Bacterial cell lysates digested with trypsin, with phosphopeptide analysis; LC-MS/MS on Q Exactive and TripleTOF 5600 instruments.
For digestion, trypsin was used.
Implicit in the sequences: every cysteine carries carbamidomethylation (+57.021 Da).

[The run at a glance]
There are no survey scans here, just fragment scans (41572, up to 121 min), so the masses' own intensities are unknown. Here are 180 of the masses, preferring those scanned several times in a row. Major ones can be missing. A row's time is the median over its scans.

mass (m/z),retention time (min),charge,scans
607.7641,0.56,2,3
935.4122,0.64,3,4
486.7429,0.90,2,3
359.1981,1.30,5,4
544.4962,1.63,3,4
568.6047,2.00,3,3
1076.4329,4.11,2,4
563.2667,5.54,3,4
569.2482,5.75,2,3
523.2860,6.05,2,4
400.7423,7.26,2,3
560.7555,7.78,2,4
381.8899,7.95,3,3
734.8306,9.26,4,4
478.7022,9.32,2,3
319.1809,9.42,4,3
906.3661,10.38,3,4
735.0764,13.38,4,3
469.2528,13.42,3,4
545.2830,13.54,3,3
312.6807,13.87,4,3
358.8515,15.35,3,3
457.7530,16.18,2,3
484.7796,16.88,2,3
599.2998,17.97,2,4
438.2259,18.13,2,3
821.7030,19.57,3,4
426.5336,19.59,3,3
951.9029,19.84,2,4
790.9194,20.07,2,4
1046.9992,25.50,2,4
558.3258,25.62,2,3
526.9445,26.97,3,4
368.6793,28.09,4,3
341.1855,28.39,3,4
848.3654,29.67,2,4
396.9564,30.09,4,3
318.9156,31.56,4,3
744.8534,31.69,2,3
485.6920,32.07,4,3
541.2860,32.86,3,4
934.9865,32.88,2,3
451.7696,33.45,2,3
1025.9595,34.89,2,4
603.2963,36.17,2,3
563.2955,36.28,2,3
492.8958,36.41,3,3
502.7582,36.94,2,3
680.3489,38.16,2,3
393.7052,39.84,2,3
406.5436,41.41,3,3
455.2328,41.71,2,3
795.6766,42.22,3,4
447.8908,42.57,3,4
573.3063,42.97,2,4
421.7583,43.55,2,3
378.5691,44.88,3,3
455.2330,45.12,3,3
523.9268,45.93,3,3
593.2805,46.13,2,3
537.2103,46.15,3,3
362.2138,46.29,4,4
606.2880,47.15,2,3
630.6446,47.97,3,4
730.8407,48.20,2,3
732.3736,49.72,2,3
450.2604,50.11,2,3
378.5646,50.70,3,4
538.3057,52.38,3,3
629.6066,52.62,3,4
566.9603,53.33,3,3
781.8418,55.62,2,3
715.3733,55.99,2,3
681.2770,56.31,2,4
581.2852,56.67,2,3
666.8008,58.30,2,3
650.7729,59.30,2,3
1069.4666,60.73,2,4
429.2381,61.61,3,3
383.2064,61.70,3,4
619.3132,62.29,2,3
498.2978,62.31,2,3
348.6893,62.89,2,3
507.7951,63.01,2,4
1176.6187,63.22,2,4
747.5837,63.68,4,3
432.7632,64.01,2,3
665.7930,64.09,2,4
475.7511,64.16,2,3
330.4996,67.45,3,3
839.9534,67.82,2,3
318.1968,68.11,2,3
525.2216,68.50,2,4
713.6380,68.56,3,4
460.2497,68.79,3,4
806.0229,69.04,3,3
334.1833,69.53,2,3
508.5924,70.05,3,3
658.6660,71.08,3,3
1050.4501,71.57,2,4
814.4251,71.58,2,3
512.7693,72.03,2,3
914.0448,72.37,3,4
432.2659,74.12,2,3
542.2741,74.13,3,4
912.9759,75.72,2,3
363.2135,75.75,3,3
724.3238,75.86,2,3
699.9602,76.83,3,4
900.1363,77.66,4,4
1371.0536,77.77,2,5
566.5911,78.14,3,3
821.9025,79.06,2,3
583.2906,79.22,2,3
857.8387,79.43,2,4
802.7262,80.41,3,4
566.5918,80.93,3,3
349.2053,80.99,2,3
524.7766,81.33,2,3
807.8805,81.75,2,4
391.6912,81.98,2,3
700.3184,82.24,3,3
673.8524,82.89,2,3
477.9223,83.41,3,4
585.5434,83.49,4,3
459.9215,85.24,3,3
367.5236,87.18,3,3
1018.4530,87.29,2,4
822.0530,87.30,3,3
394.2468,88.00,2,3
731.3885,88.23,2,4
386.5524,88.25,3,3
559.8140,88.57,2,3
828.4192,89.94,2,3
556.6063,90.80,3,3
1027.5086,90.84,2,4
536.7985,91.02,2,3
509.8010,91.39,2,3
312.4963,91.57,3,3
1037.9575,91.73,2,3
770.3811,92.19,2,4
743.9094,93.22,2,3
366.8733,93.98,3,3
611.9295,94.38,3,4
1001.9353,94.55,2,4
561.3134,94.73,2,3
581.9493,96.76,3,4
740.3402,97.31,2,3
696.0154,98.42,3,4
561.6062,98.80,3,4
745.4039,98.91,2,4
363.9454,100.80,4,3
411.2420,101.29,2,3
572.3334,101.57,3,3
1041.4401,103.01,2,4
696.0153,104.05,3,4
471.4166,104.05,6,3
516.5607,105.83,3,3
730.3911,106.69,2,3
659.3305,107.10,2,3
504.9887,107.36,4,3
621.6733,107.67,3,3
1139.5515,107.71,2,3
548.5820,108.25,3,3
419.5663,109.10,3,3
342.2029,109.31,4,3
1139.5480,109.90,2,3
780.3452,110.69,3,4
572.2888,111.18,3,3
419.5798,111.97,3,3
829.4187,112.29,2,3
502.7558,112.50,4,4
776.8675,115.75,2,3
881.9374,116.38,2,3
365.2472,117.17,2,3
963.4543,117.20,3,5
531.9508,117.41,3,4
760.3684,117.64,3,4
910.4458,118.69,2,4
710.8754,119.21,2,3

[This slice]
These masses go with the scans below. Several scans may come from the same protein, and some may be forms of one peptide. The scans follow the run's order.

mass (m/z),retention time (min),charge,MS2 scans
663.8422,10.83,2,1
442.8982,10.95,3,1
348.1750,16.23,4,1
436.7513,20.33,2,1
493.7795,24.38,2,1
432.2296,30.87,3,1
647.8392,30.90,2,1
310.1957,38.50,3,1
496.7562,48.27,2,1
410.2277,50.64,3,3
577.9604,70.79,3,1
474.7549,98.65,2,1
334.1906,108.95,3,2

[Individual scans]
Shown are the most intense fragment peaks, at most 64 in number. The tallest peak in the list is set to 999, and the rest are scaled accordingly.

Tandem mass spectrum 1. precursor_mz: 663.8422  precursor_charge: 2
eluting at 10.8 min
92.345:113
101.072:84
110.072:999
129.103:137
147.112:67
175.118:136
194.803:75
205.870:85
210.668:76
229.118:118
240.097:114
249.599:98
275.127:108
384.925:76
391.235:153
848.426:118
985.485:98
Candidate: EVIHNQNTPFK - confident, 99%
Protein: Aminobenzoate synthetase (AA973_01445, A0A1A9HAG5)
Peak annotations:
92.345:113 (none)
101.072:84 (imm. Q)
110.072:999 (imm. H)
129.103:137 (y1-H2O)
147.112:67 (y1)
175.118:136 (none)
194.803:75 (none)
205.870:85 (none)
210.668:76 (none)
229.118:118 (b2)
240.097:114 (none)
249.599:98 (none)
275.127:108 (none)
384.925:76 (none)
391.235:153 (y3)
848.426:118 (y7)
985.485:98 (y8)

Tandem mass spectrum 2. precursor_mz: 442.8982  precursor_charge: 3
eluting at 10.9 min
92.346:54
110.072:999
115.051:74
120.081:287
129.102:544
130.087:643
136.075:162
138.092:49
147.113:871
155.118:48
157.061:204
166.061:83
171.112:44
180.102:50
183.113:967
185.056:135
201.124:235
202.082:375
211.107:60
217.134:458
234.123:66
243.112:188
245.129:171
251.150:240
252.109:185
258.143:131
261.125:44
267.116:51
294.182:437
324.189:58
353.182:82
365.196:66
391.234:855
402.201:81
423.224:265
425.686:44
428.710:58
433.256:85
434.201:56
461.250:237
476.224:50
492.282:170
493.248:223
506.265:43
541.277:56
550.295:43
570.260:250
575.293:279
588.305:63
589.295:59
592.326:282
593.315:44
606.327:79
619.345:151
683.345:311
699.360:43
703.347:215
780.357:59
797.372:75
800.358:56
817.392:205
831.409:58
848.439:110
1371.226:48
Same neutral mass as scan 1, in a different charge state and at about the same time. Recurring here: scan 1's y1, y3 and y7.
Candidate: EVIHNQNTPFK - confident, 99%
Protein: Aminobenzoate synthetase (AA973_01445, A0A1A9HAG5)
Peak annotations:
92.346:54 (none)
110.072:999 (imm. H)
115.051:74 (none)
120.081:287 (imm. F)
129.102:544 (y1-H2O)
130.087:643 (y1-NH3)
136.075:162 (none)
138.092:49 (none)
147.113:871 (y1)
155.118:48 (none)
157.061:204 (none)
166.061:83 (none)
171.112:44 (none)
180.102:50 (none)
183.113:967 (none)
185.056:135 (none)
201.124:235 (a2)
202.082:375 (none)
211.107:60 (b2-H2O)
217.134:458 (internal PF-CO)
234.123:66 (none)
243.112:188 (none)
245.129:171 (internal PF)
251.150:240 (internal IH)
252.109:185 (internal HN)
258.143:131 (none)
261.125:44 (none)
267.116:51 (none)
294.182:437 (y2)
324.189:58 (b3-H2O)
353.182:82 (none)
365.196:66 (internal IHN)
391.234:855 (y3)
402.201:81 (none)
423.224:265 (none)
425.686:44 (none)
428.710:58 (none)
433.256:85 (none)
434.201:56 (none)
461.250:237 (b4-H2O)
476.224:50 (none)
492.282:170 (y4)
493.248:223 (y8++)
506.265:43 (none)
541.277:56 (y9-NH3++)
550.295:43 (none)
570.260:250 (none)
575.293:279 (b5-H2O)
588.305:63 (none)
589.295:59 (y5-NH3)
592.326:282 (none)
593.315:44 (none)
606.327:79 (y5)
619.345:151 (none)
683.345:311 (none)
699.360:43 (none)
703.347:215 (b6-H2O)
780.357:59 (none)
797.372:75 (none)
800.358:56 (none)
817.392:205 (b7-H2O)
831.409:58 (y7-NH3)
848.439:110 (y7)
1371.226:48 (none)

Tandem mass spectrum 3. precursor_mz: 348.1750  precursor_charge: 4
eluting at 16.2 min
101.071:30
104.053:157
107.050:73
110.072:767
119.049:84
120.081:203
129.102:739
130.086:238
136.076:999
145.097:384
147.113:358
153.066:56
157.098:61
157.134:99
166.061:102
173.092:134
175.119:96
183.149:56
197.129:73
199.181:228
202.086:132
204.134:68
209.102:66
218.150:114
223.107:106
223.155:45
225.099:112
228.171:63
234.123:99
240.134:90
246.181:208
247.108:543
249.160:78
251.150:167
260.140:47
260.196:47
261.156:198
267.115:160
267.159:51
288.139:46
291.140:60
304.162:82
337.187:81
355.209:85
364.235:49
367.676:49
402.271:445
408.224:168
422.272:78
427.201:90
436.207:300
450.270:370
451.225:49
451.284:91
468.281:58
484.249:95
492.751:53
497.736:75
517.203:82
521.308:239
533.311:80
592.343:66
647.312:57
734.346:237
Candidate: EYIIHSYEHAK - confident, 99%
Protein: Ribosome maturation factor RimM (rimM, A0A7K1P0R3)
Peak annotations:
101.071:30 (none)
104.053:157 (none)
107.050:73 (none)
110.072:767 (imm. H)
119.049:84 (none)
120.081:203 (none)
129.102:739 (y1-H2O)
130.086:238 (y1-NH3)
136.076:999 (imm. Y)
145.097:384 (none)
147.113:358 (y1)
153.066:56 (none)
157.098:61 (none)
157.134:99 (none)
166.061:102 (none)
173.092:134 (none)
175.119:96 (none)
183.149:56 (none)
197.129:73 (none)
199.181:228 (none)
202.086:132 (none)
204.134:68 (none)
209.102:66 (none)
218.150:114 (y2)
223.107:106 (none)
223.155:45 (none)
225.099:112 (none)
228.171:63 (none)
234.123:99 (none)
240.134:90 (none)
246.181:208 (none)
247.108:543 (none)
249.160:78 (none)
251.150:167 (none)
260.140:47 (none)
260.196:47 (none)
261.156:198 (none)
267.115:160 (none)
267.159:51 (none)
288.139:46 (none)
291.140:60 (y7+++)
304.162:82 (none)
337.187:81 (none)
355.209:85 (y3)
364.235:49 (internal IIH)
367.676:49 (y6++)
402.271:445 (none)
408.224:168 (none)
422.272:78 (none)
427.201:90 (y7-H2O++)
436.207:300 (y7++)
450.270:370 (none)
451.225:49 (none)
451.284:91 (none)
468.281:58 (none)
484.249:95 (y4)
492.751:53 (y8++)
497.736:75 (none)
517.203:82 (internal HSYE)
521.308:239 (none)
533.311:80 (none)
592.343:66 (none)
647.312:57 (y5)
734.346:237 (y6)
Probably mixed in: TALFGGK/2 at m/z 347.20, with 173.092 is b2, 204.134 is y2, 261.156 is y3, 408.224 is y4, 521.308 is y5, 592.343 is y6

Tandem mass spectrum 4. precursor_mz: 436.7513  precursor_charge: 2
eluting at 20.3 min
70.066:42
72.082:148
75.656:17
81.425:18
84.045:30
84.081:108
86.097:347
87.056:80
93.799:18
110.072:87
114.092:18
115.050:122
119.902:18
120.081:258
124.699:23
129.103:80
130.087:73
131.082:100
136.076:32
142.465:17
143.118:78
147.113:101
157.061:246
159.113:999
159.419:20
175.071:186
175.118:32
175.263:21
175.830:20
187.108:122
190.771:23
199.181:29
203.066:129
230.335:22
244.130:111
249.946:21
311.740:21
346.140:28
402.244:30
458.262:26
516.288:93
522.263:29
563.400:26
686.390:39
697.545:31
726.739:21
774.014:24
Candidate: SVGLNGGLR - confident, 98%
Protein: Ribosome maturation factor RimM (rimM, A0A7K1P0R3)
Peak annotations:
70.066:42 (none)
72.082:148 (imm. V)
75.656:17 (none)
81.425:18 (none)
84.045:30 (none)
84.081:108 (none)
86.097:347 (imm. L/I)
87.056:80 (imm. N)
93.799:18 (none)
110.072:87 (none)
114.092:18 (none)
115.050:122 (internal GG)
119.902:18 (none)
120.081:258 (none)
124.699:23 (none)
129.103:80 (none)
130.087:73 (none)
131.082:100 (none)
136.076:32 (none)
142.465:17 (none)
143.118:78 (none)
147.113:101 (none)
157.061:246 (none)
159.113:999 (a2)
159.419:20 (none)
175.071:186 (none)
175.118:32 (y1)
175.263:21 (none)
175.830:20 (none)
187.108:122 (b2)
190.771:23 (none)
199.181:29 (none)
203.066:129 (none)
230.335:22 (none)
244.130:111 (b3)
249.946:21 (none)
311.740:21 (none)
346.140:28 (none)
402.244:30 (y4)
458.262:26 (none)
516.288:93 (y5)
522.263:29 (none)
563.400:26 (none)
686.390:39 (y7)
697.545:31 (none)
726.739:21 (none)
774.014:24 (none)

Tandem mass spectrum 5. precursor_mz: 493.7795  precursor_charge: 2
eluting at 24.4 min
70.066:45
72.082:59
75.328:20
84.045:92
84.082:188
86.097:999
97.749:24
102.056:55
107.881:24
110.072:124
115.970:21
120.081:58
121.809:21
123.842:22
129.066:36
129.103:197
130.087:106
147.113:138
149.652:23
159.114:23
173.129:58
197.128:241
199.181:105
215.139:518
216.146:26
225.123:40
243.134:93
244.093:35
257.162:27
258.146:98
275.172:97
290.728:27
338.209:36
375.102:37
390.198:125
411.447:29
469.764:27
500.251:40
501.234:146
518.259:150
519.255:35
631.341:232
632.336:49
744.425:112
Candidate: EILLQDQK - confident, 99%
Protein: Ribosome maturation factor RimM (rimM, A0A7K1P0R3)
Peak annotations:
70.066:45 (none)
72.082:59 (none)
75.328:20 (none)
84.045:92 (imm. E-H2O)
84.082:188 (imm. K-NH3)
86.097:999 (imm. L/I)
97.749:24 (none)
102.056:55 (a1)
107.881:24 (none)
110.072:124 (none)
115.970:21 (none)
120.081:58 (none)
121.809:21 (none)
123.842:22 (none)
129.066:36 (none)
129.103:197 (y1-H2O)
130.087:106 (y1-NH3)
147.113:138 (y1)
149.652:23 (none)
159.114:23 (none)
173.129:58 (none)
197.128:241 (none)
199.181:105 (none)
215.139:518 (a2)
216.146:26 (none)
225.123:40 (b2-H2O)
243.134:93 (b2)
244.093:35 (internal QD)
257.162:27 (y2-H2O)
258.146:98 (y2-NH3)
275.172:97 (y2)
290.728:27 (none)
338.209:36 (b3-H2O)
375.102:37 (none)
390.198:125 (y3)
411.447:29 (none)
469.764:27 (none)
500.251:40 (y4-H2O)
501.234:146 (y4-NH3)
518.259:150 (y4)
519.255:35 (none)
631.341:232 (y5)
632.336:49 (none)
744.425:112 (y6)

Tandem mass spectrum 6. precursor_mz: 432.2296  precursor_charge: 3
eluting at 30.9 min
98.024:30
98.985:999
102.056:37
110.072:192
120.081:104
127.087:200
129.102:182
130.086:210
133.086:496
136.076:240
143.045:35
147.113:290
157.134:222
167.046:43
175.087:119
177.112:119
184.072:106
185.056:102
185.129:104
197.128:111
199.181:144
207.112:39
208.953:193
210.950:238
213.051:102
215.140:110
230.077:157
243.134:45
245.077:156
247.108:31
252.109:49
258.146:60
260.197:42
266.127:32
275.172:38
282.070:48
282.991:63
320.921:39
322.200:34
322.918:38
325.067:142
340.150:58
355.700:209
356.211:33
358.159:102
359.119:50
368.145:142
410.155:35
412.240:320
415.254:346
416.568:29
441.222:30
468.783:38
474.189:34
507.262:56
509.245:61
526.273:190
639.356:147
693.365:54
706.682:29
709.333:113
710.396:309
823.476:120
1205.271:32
Candidate: NDEILAINHQK - confident, 99%
Protein: a variant or close relative of PDZ domain-containing protein (B0X69_01190, A0A4Y4X6H2)
Peak annotations:
98.024:30 (none)
98.985:999 (none)
102.056:37 (imm. E)
110.072:192 (imm. H)
120.081:104 (none)
127.087:200 (none)
129.102:182 (y1-H2O)
130.086:210 (y1-NH3)
133.086:496 (none)
136.076:240 (none)
143.045:35 (none)
147.113:290 (y1)
157.134:222 (none)
167.046:43 (none)
175.087:119 (none)
177.112:119 (none)
184.072:106 (none)
185.056:102 (none)
185.129:104 (none)
197.128:111 (none)
199.181:144 (none)
207.112:39 (none)
208.953:193 (none)
210.950:238 (none)
213.051:102 (b2-NH3)
215.140:110 (none)
230.077:157 (b2)
243.134:45 (none)
245.077:156 (none)
247.108:31 (none)
252.109:49 (none)
258.146:60 (y2-NH3)
260.197:42 (none)
266.127:32 (none)
275.172:38 (y2)
282.070:48 (none)
282.991:63 (none)
320.921:39 (none)
322.200:34 (none)
322.918:38 (none)
325.067:142 (none)
340.150:58 (internal DEI-H2O)
355.700:209 (y6++)
356.211:33 (none)
358.159:102 (internal DEI)
359.119:50 (b3)
368.145:142 (none)
410.155:35 (none)
412.240:320 (y7++)
415.254:346 (none)
416.568:29 (none)
441.222:30 (none)
468.783:38 (y8++)
474.189:34 (none)
507.262:56 (none)
509.245:61 (y4-NH3)
526.273:190 (y4)
639.356:147 (y5)
693.365:54 (y6-NH3)
706.682:29 (none)
709.333:113 (none)
710.396:309 (y6)
823.476:120 (y7)
1205.271:32 (none)

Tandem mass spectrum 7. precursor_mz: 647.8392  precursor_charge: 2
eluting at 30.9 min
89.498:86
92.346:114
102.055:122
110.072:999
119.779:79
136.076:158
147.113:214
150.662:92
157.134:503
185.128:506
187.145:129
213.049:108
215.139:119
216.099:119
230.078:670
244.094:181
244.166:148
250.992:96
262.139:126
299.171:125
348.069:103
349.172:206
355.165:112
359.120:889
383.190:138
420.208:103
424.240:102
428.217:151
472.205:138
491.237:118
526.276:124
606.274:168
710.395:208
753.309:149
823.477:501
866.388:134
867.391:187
Same neutral mass as scan 6, in a different charge state and at about the same time. Recurring here: that scan's b2, b3, y1, y4, y6 and y7.
Candidate: NDEILAINHQK - confident, 99%
Protein: a variant or close relative of PDZ domain-containing protein (B0X69_01190, A0A4Y4X6H2)
Peak annotations:
89.498:86 (none)
92.346:114 (none)
102.055:122 (imm. E)
110.072:999 (imm. H)
119.779:79 (none)
136.076:158 (none)
147.113:214 (y1)
150.662:92 (none)
157.134:503 (none)
185.128:506 (none)
187.145:129 (none)
213.049:108 (b2-NH3)
215.139:119 (none)
216.099:119 (none)
230.078:670 (b2)
244.094:181 (none)
244.166:148 (none)
250.992:96 (none)
262.139:126 (none)
299.171:125 (none)
348.069:103 (none)
349.172:206 (none)
355.165:112 (none)
359.120:889 (b3)
383.190:138 (none)
420.208:103 (none)
424.240:102 (none)
428.217:151 (none)
472.205:138 (b4)
491.237:118 (none)
526.276:124 (y4)
606.274:168 (none)
710.395:208 (y6)
753.309:149 (none)
823.477:501 (y7)
866.388:134 (none)
867.391:187 (none)
Probably mixed in: LANELM[Oxidation]DAASDK/2 at m/z 647.30, with 185.128 is b2, 262.139 is y2, 299.171 is b3, 349.172 is y3, 420.208 is y4, 428.217 is b4, 606.274 is y6, 753.309 is y7, 866.388 is y8

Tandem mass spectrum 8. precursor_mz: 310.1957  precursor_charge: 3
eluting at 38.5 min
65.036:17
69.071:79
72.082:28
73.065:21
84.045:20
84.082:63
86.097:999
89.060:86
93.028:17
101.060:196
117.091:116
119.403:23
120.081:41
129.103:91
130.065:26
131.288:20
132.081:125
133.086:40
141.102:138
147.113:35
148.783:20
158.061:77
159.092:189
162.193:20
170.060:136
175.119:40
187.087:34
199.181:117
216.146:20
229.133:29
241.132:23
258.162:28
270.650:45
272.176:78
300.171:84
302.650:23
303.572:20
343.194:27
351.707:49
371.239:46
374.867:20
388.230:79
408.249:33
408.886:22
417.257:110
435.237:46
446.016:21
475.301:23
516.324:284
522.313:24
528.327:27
Candidate: ILWVNRK - confident, 98%
Protein: PDZ domain-containing protein (B0X69_01190, A0A4Y4X6H2)
Peak annotations:
65.036:17 (none)
69.071:79 (none)
72.082:28 (imm. V)
73.065:21 (none)
84.045:20 (none)
84.082:63 (imm. K-NH3)
86.097:999 (imm. L/I)
89.060:86 (none)
93.028:17 (none)
101.060:196 (none)
117.091:116 (none)
119.403:23 (none)
120.081:41 (none)
129.103:91 (y1-H2O)
130.065:26 (none)
131.288:20 (none)
132.081:125 (none)
133.086:40 (none)
141.102:138 (none)
147.113:35 (y1)
148.783:20 (none)
158.061:77 (none)
159.092:189 (imm. W)
162.193:20 (none)
170.060:136 (none)
175.119:40 (none)
187.087:34 (none)
199.181:117 (a2)
216.146:20 (none)
229.133:29 (none)
241.132:23 (none)
258.162:28 (none)
270.650:45 (none)
272.176:78 (internal LW-CO)
300.171:84 (internal LW)
302.650:23 (none)
303.572:20 (none)
343.194:27 (y5-NH3++)
351.707:49 (y5++)
371.239:46 (none)
374.867:20 (none)
388.230:79 (none)
408.249:33 (y6++)
408.886:22 (none)
417.257:110 (y3)
435.237:46 (none)
446.016:21 (none)
475.301:23 (none)
516.324:284 (y4)
522.313:24 (none)
528.327:27 (none)

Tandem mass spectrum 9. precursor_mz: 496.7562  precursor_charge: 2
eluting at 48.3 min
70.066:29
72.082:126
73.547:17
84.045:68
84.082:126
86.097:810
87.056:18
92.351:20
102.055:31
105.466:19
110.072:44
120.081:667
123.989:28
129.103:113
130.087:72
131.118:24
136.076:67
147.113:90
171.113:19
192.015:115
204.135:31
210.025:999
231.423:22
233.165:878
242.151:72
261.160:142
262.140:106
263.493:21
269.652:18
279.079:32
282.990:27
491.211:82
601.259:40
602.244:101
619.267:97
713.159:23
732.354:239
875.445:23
Candidate: LFLQNDDK - confident, 99%
Protein: Aminobenzoate synthetase (AA973_01445, A0A1A9HAG5)
Peak annotations:
70.066:29 (none)
72.082:126 (none)
73.547:17 (none)
84.045:68 (imm. Q-NH3)
84.082:126 (imm. K-NH3)
86.097:810 (imm. L/I)
87.056:18 (imm. N)
92.351:20 (none)
102.055:31 (none)
105.466:19 (none)
110.072:44 (none)
120.081:667 (imm. F)
123.989:28 (none)
129.103:113 (y1-H2O)
130.087:72 (y1-NH3)
131.118:24 (none)
136.076:67 (none)
147.113:90 (y1)
171.113:19 (none)
192.015:115 (none)
204.135:31 (none)
210.025:999 (none)
231.423:22 (none)
233.165:878 (a2)
242.151:72 (internal LQ)
261.160:142 (b2)
262.140:106 (y2)
263.493:21 (none)
269.652:18 (none)
279.079:32 (none)
282.990:27 (none)
491.211:82 (y4)
601.259:40 (y5-H2O)
602.244:101 (y5-NH3)
619.267:97 (y5)
713.159:23 (none)
732.354:239 (y6)
875.445:23 (none)

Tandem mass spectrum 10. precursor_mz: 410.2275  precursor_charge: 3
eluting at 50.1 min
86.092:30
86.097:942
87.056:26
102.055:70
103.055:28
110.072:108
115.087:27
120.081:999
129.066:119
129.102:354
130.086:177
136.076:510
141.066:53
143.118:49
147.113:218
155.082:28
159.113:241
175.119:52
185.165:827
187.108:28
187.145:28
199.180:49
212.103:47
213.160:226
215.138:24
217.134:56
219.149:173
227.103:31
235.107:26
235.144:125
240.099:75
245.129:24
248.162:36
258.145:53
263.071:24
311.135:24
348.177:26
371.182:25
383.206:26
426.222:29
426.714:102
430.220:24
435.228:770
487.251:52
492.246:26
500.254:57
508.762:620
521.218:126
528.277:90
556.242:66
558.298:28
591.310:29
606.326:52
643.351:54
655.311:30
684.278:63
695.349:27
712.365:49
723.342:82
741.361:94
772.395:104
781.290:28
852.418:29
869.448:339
Candidate: LVFPERPNEK - confident, 99%
Protein: Cag pathogenicity island protein Cagb (cagb, D3XNT2)
Peak annotations:
86.092:30 (none)
86.097:942 (imm. L/I)
87.056:26 (imm. N)
102.055:70 (imm. E)
103.055:28 (none)
110.072:108 (none)
115.087:27 (none)
120.081:999 (imm. F)
129.066:119 (none)
129.102:354 (y1-H2O)
130.086:177 (y1-NH3)
136.076:510 (none)
141.066:53 (none)
143.118:49 (none)
147.113:218 (y1)
155.082:28 (none)
159.113:241 (none)
175.119:52 (none)
185.165:827 (a2)
187.108:28 (none)
187.145:28 (none)
199.180:49 (none)
212.103:47 (internal PN)
213.160:226 (b2)
215.138:24 (none)
217.134:56 (internal FP-CO)
219.149:173 (none)
227.103:31 (internal PE)
235.107:26 (none)
235.144:125 (none)
240.099:75 (none)
245.129:24 (internal FP)
248.162:36 (none)
258.145:53 (y2-H2O)
263.071:24 (none)
311.135:24 (none)
348.177:26 (none)
371.182:25 (none)
383.206:26 (internal PER)
426.222:29 (y7-H2O++)
426.714:102 (y7-NH3++)
430.220:24 (none)
435.228:770 (y7++)
487.251:52 (y4)
492.246:26 (none)
500.254:57 (y8-NH3++)
508.762:620 (y8++)
521.218:126 (none)
528.277:90 (none)
556.242:66 (none)
558.298:28 (y9++)
591.310:29 (none)
606.326:52 (none)
643.351:54 (y5)
655.311:30 (none)
684.278:63 (none)
695.349:27 (none)
712.365:49 (none)
723.342:82 (internal PERPNE)
741.361:94 (none)
772.395:104 (y6)
781.290:28 (none)
852.418:29 (y7-NH3)
869.448:339 (y7)

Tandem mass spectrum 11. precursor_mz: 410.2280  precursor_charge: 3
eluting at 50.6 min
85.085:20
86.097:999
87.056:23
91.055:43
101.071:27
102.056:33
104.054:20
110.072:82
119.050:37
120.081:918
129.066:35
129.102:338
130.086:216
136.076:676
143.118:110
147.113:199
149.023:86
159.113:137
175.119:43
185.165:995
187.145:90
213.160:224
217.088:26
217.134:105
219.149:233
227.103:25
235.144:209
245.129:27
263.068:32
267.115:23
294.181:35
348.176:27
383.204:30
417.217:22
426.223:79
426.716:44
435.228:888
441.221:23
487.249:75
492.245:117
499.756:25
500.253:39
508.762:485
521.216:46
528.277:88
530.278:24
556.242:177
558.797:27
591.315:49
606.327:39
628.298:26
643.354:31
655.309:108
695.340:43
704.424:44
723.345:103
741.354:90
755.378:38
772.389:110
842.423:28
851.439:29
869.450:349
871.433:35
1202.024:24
The same precursor as scan 10. The peaks in common include scan 10's b2, y1, y4, y5, y6, y7, y7++ and y8++.
Candidate: LVFPERPNEK - confident, 99%
Protein: Cag pathogenicity island protein Cagb (cagb, D3XNT2)
Peak annotations:
85.085:20 (none)
86.097:999 (imm. L/I)
87.056:23 (imm. N)
91.055:43 (none)
101.071:27 (none)
102.056:33 (imm. E)
104.054:20 (none)
110.072:82 (none)
119.050:37 (none)
120.081:918 (imm. F)
129.066:35 (none)
129.102:338 (y1-H2O)
130.086:216 (y1-NH3)
136.076:676 (none)
143.118:110 (none)
147.113:199 (y1)
149.023:86 (none)
159.113:137 (none)
175.119:43 (none)
185.165:995 (a2)
187.145:90 (none)
213.160:224 (b2)
217.088:26 (none)
217.134:105 (internal FP-CO)
219.149:233 (none)
227.103:25 (internal PE)
235.144:209 (none)
245.129:27 (internal FP)
263.068:32 (none)
267.115:23 (none)
294.181:35 (none)
348.176:27 (none)
383.204:30 (internal PER)
417.217:22 (none)
426.223:79 (y7-H2O++)
426.716:44 (y7-NH3++)
435.228:888 (y7++)
441.221:23 (none)
487.249:75 (y4)
492.245:117 (none)
499.756:25 (y8-H2O++)
500.253:39 (y8-NH3++)
508.762:485 (y8++)
521.216:46 (none)
528.277:88 (none)
530.278:24 (none)
556.242:177 (none)
558.797:27 (none)
591.315:49 (none)
606.327:39 (none)
628.298:26 (none)
643.354:31 (y5)
655.309:108 (none)
695.340:43 (none)
704.424:44 (none)
723.345:103 (internal PERPNE)
741.354:90 (none)
755.378:38 (none)
772.389:110 (y6)
842.423:28 (none)
851.439:29 (y7-H2O)
869.450:349 (y7)
871.433:35 (none)
1202.024:24 (none)

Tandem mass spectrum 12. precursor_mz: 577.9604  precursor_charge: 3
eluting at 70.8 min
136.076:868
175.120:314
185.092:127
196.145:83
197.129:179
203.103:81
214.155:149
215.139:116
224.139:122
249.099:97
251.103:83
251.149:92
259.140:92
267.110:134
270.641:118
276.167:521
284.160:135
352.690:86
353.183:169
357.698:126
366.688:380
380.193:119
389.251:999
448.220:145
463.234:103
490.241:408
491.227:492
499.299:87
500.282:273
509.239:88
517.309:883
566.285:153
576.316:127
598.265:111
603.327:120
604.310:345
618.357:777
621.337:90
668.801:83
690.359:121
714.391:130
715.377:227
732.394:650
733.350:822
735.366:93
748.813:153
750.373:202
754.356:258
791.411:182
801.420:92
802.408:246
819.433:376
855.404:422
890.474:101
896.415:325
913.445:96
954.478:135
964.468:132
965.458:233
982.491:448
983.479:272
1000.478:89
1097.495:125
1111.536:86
Candidate: QLEHLEYSNTQITR - confident, 99%
Protein: Heat-inducible transcription repressor HrcA (hrcA, A0A7K1NYY4)
Peak annotations:
136.076:868 (imm. Y)
175.120:314 (y1)
185.092:127 (none)
196.145:83 (none)
197.129:179 (internal IT-H2O)
203.103:81 (none)
214.155:149 (a2)
215.139:116 (internal IT)
224.139:122 (b2-H2O)
249.099:97 (internal EH-H2O)
251.103:83 (internal YS)
251.149:92 (internal HL)
259.140:92 (y2-NH3)
267.110:134 (internal EH)
270.641:118 (none)
276.167:521 (y2)
284.160:135 (none)
352.690:86 (none)
353.183:169 (b3-H2O)
357.698:126 (y6-H2O++)
366.688:380 (b6-H2O++)
380.193:119 (internal LEH)
389.251:999 (y3)
448.220:145 (b7-H2O++)
463.234:103 (none)
490.241:408 (b4-H2O)
491.227:492 (b4-NH3)
499.299:87 (y4-H2O)
500.282:273 (y4-NH3)
509.239:88 (internal EHLE)
517.309:883 (y4)
566.285:153 (none)
576.316:127 (none)
598.265:111 (none)
603.327:120 (b5-H2O)
604.310:345 (b5-NH3)
618.357:777 (y5)
621.337:90 (b5)
668.801:83 (none)
690.359:121 (none)
714.391:130 (y6-H2O)
715.377:227 (y6-NH3)
732.394:650 (y6)
733.350:822 (b6-NH3)
735.366:93 (none)
748.813:153 (none)
750.373:202 (b6)
754.356:258 (none)
791.411:182 (none)
801.420:92 (y7-H2O)
802.408:246 (y13++)
819.433:376 (y7)
855.404:422 (none)
890.474:101 (none)
896.415:325 (b7-NH3)
913.445:96 (b7)
954.478:135 (none)
964.468:132 (none)
965.458:233 (y8-NH3)
982.491:448 (y8)
983.479:272 (none)
1000.478:89 (b8)
1097.495:125 (b9-NH3)
1111.536:86 (y9)

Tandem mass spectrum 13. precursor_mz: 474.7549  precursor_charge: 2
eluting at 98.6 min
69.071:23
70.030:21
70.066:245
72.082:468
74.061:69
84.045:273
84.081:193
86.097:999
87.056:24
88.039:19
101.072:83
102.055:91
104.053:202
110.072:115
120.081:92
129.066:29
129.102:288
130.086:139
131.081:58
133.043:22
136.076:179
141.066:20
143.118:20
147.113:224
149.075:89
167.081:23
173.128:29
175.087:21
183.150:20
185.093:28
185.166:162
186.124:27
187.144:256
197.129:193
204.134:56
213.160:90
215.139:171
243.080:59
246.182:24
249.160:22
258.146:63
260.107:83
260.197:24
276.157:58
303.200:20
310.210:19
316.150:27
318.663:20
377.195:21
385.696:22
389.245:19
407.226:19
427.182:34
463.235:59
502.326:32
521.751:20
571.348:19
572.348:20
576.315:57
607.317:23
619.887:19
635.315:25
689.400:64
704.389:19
Candidate: MQLLCVGK - confident, 99%
Protein: Heat-inducible transcription repressor HrcA (hrcA, A0A7K1NYY4)
Peak annotations:
69.071:23 (none)
70.030:21 (none)
70.066:245 (none)
72.082:468 (imm. V)
74.061:69 (none)
84.045:273 (imm. Q-NH3)
84.081:193 (imm. K-NH3)
86.097:999 (imm. L/I)
87.056:24 (none)
88.039:19 (none)
101.072:83 (imm. Q)
102.055:91 (none)
104.053:202 (imm. M)
110.072:115 (none)
120.081:92 (none)
129.066:29 (none)
129.102:288 (y1-H2O)
130.086:139 (y1-NH3)
131.081:58 (none)
133.043:22 (imm. C(cam))
136.076:179 (none)
141.066:20 (none)
143.118:20 (none)
147.113:224 (y1)
149.075:89 (none)
167.081:23 (none)
173.128:29 (none)
175.087:21 (none)
183.150:20 (none)
185.093:28 (none)
185.166:162 (none)
186.124:27 (y2-H2O)
187.144:256 (none)
197.129:193 (none)
204.134:56 (y2)
213.160:90 (none)
215.139:171 (none)
243.080:59 (b2-NH3)
246.182:24 (none)
249.160:22 (none)
258.146:63 (none)
260.107:83 (b2)
260.197:24 (none)
276.157:58 (none)
303.200:20 (y3)
310.210:19 (none)
316.150:27 (none)
318.663:20 (none)
377.195:21 (none)
385.696:22 (none)
389.245:19 (none)
407.226:19 (none)
427.182:34 (none)
463.235:59 (y4)
502.326:32 (none)
521.751:20 (none)
571.348:19 (none)
572.348:20 (none)
576.315:57 (y5)
607.317:23 (none)
619.887:19 (none)
635.315:25 (none)
689.400:64 (y6)
704.389:19 (none)

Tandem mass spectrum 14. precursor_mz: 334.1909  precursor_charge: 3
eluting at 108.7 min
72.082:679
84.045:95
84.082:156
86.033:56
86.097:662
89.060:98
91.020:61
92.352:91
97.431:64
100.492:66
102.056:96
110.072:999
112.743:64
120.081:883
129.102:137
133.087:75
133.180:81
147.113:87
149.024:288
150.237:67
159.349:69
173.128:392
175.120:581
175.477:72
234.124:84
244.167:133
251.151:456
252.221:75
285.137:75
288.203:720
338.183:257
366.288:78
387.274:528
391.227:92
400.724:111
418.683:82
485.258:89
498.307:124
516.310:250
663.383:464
Candidate: SLHFEVLR - confident, 99%
Protein: a variant or close relative of Heat-inducible transcription repressor HrcA (hrcA, A0A7K1NYY4)
Peak annotations:
72.082:679 (imm. V)
84.045:95 (imm. E-H2O)
84.082:156 (none)
86.033:56 (none)
86.097:662 (imm. L/I)
89.060:98 (none)
91.020:61 (none)
92.352:91 (none)
97.431:64 (none)
100.492:66 (none)
102.056:96 (imm. E)
110.072:999 (imm. H)
112.743:64 (none)
120.081:883 (imm. F)
129.102:137 (none)
133.087:75 (none)
133.180:81 (none)
147.113:87 (none)
149.024:288 (none)
150.237:67 (none)
159.349:69 (none)
173.128:392 (a2)
175.120:581 (y1)
175.477:72 (none)
234.124:84 (b4-H2O++)
244.167:133 (none)
251.151:456 (internal LH)
252.221:75 (none)
285.137:75 (internal HF)
288.203:720 (y2)
338.183:257 (b3)
366.288:78 (none)
387.274:528 (y3)
391.227:92 (none)
400.724:111 (y6++)
418.683:82 (none)
485.258:89 (b4)
498.307:124 (y4-H2O)
516.310:250 (y4)
663.383:464 (y5)

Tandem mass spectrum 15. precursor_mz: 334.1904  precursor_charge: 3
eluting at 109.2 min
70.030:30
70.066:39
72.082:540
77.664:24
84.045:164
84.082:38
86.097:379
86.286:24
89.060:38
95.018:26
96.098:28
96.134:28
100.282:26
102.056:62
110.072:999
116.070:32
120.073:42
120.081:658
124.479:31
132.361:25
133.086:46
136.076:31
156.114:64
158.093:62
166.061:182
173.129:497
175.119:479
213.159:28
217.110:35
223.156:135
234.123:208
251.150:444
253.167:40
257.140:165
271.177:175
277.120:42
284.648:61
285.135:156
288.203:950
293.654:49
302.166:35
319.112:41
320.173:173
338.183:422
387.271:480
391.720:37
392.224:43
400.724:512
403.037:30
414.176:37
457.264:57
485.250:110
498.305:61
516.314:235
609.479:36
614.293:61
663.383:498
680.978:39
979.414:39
Same precursor as scan 14. Shared peaks include scan 14's b3, b4, y1, y2, y3, y4, y5 and y6++.
Candidate: SLHFEVLR - confident, 99%
Protein: a variant or close relative of Heat-inducible transcription repressor HrcA (hrcA, A0A7K1NYY4)
Peak annotations:
70.030:30 (none)
70.066:39 (none)
72.082:540 (imm. V)
77.664:24 (none)
84.045:164 (imm. E-H2O)
84.082:38 (none)
86.097:379 (imm. L/I)
86.286:24 (none)
89.060:38 (none)
95.018:26 (none)
96.098:28 (none)
96.134:28 (none)
100.282:26 (none)
102.056:62 (imm. E)
110.072:999 (imm. H)
116.070:32 (none)
120.073:42 (none)
120.081:658 (imm. F)
124.479:31 (none)
132.361:25 (none)
133.086:46 (none)
136.076:31 (none)
156.114:64 (none)
158.093:62 (y1-NH3)
166.061:182 (none)
173.129:497 (a2)
175.119:479 (y1)
213.159:28 (internal VL)
217.110:35 (none)
223.156:135 (internal LH-CO)
234.123:208 (b4-H2O++)
251.150:444 (internal LH)
253.167:40 (none)
257.140:165 (internal HF-CO)
271.177:175 (y2-NH3)
277.120:42 (internal FE)
284.648:61 (none)
285.135:156 (internal HF)
288.203:950 (y2)
293.654:49 (none)
302.166:35 (none)
319.112:41 (none)
320.173:173 (b3-H2O)
338.183:422 (b3)
387.271:480 (y3)
391.720:37 (y6-H2O++)
392.224:43 (none)
400.724:512 (y6++)
403.037:30 (none)
414.176:37 (internal HFE)
457.264:57 (y7++)
485.250:110 (b4)
498.305:61 (y4-H2O)
516.314:235 (y4)
609.479:36 (none)
614.293:61 (b5)
663.383:498 (y5)
680.978:39 (none)
979.414:39 (none)

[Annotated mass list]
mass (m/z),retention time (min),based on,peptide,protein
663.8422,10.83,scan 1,EVIHNQNTPFK,Aminobenzoate synthetase (A0A1A9HAG5)
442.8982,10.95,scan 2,EVIHNQNTPFK,Aminobenzoate synthetase (A0A1A9HAG5)
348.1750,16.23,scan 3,EYIIHSYEHAK,rimM
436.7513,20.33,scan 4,SVGLNGGLR,rimM
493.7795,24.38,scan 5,EILLQDQK,rimM
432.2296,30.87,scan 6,NDEILAINHQK,a variant or close relative of PDZ domain-containing protein (A0A4Y4X6H2)
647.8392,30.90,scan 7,NDEILAINHQK,a variant or close relative of PDZ domain-containing protein (A0A4Y4X6H2)
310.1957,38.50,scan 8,ILWVNRK,PDZ domain-containing protein (A0A4Y4X6H2)
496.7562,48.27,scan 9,LFLQNDDK,Aminobenzoate synthetase (A0A1A9HAG5)
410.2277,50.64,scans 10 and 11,LVFPERPNEK,cagb
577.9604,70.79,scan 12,QLEHLEYSNTQITR,hrcA
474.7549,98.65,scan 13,MQLLCVGK,hrcA
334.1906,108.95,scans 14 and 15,SLHFEVLR,a variant or close relative of hrcA

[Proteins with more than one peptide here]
- Scans 1, 2 and 9: 2 peptides of Aminobenzoate synthetase (AA973_01445, A0A1A9HAG5). These scans cover residues 136-146 and 199-206 of its 559 residues.
- Scans 3, 4 and 5: 3 peptides of Ribosome maturation factor RimM (rimM, A0A7K1P0R3). These scans cover residues 13-21, 54-64 and 164-171 of its 184 residues.
- Scans 6, 7 and 8: 2 peptides of PDZ domain-containing protein (B0X69_01190, A0A4Y4X6H2) or of its close relatives.
- Scans 12, 13, 14 and 15: 3 peptides of Heat-inducible transcription repressor HrcA (hrcA, A0A7K1NYY4) or of its close relatives.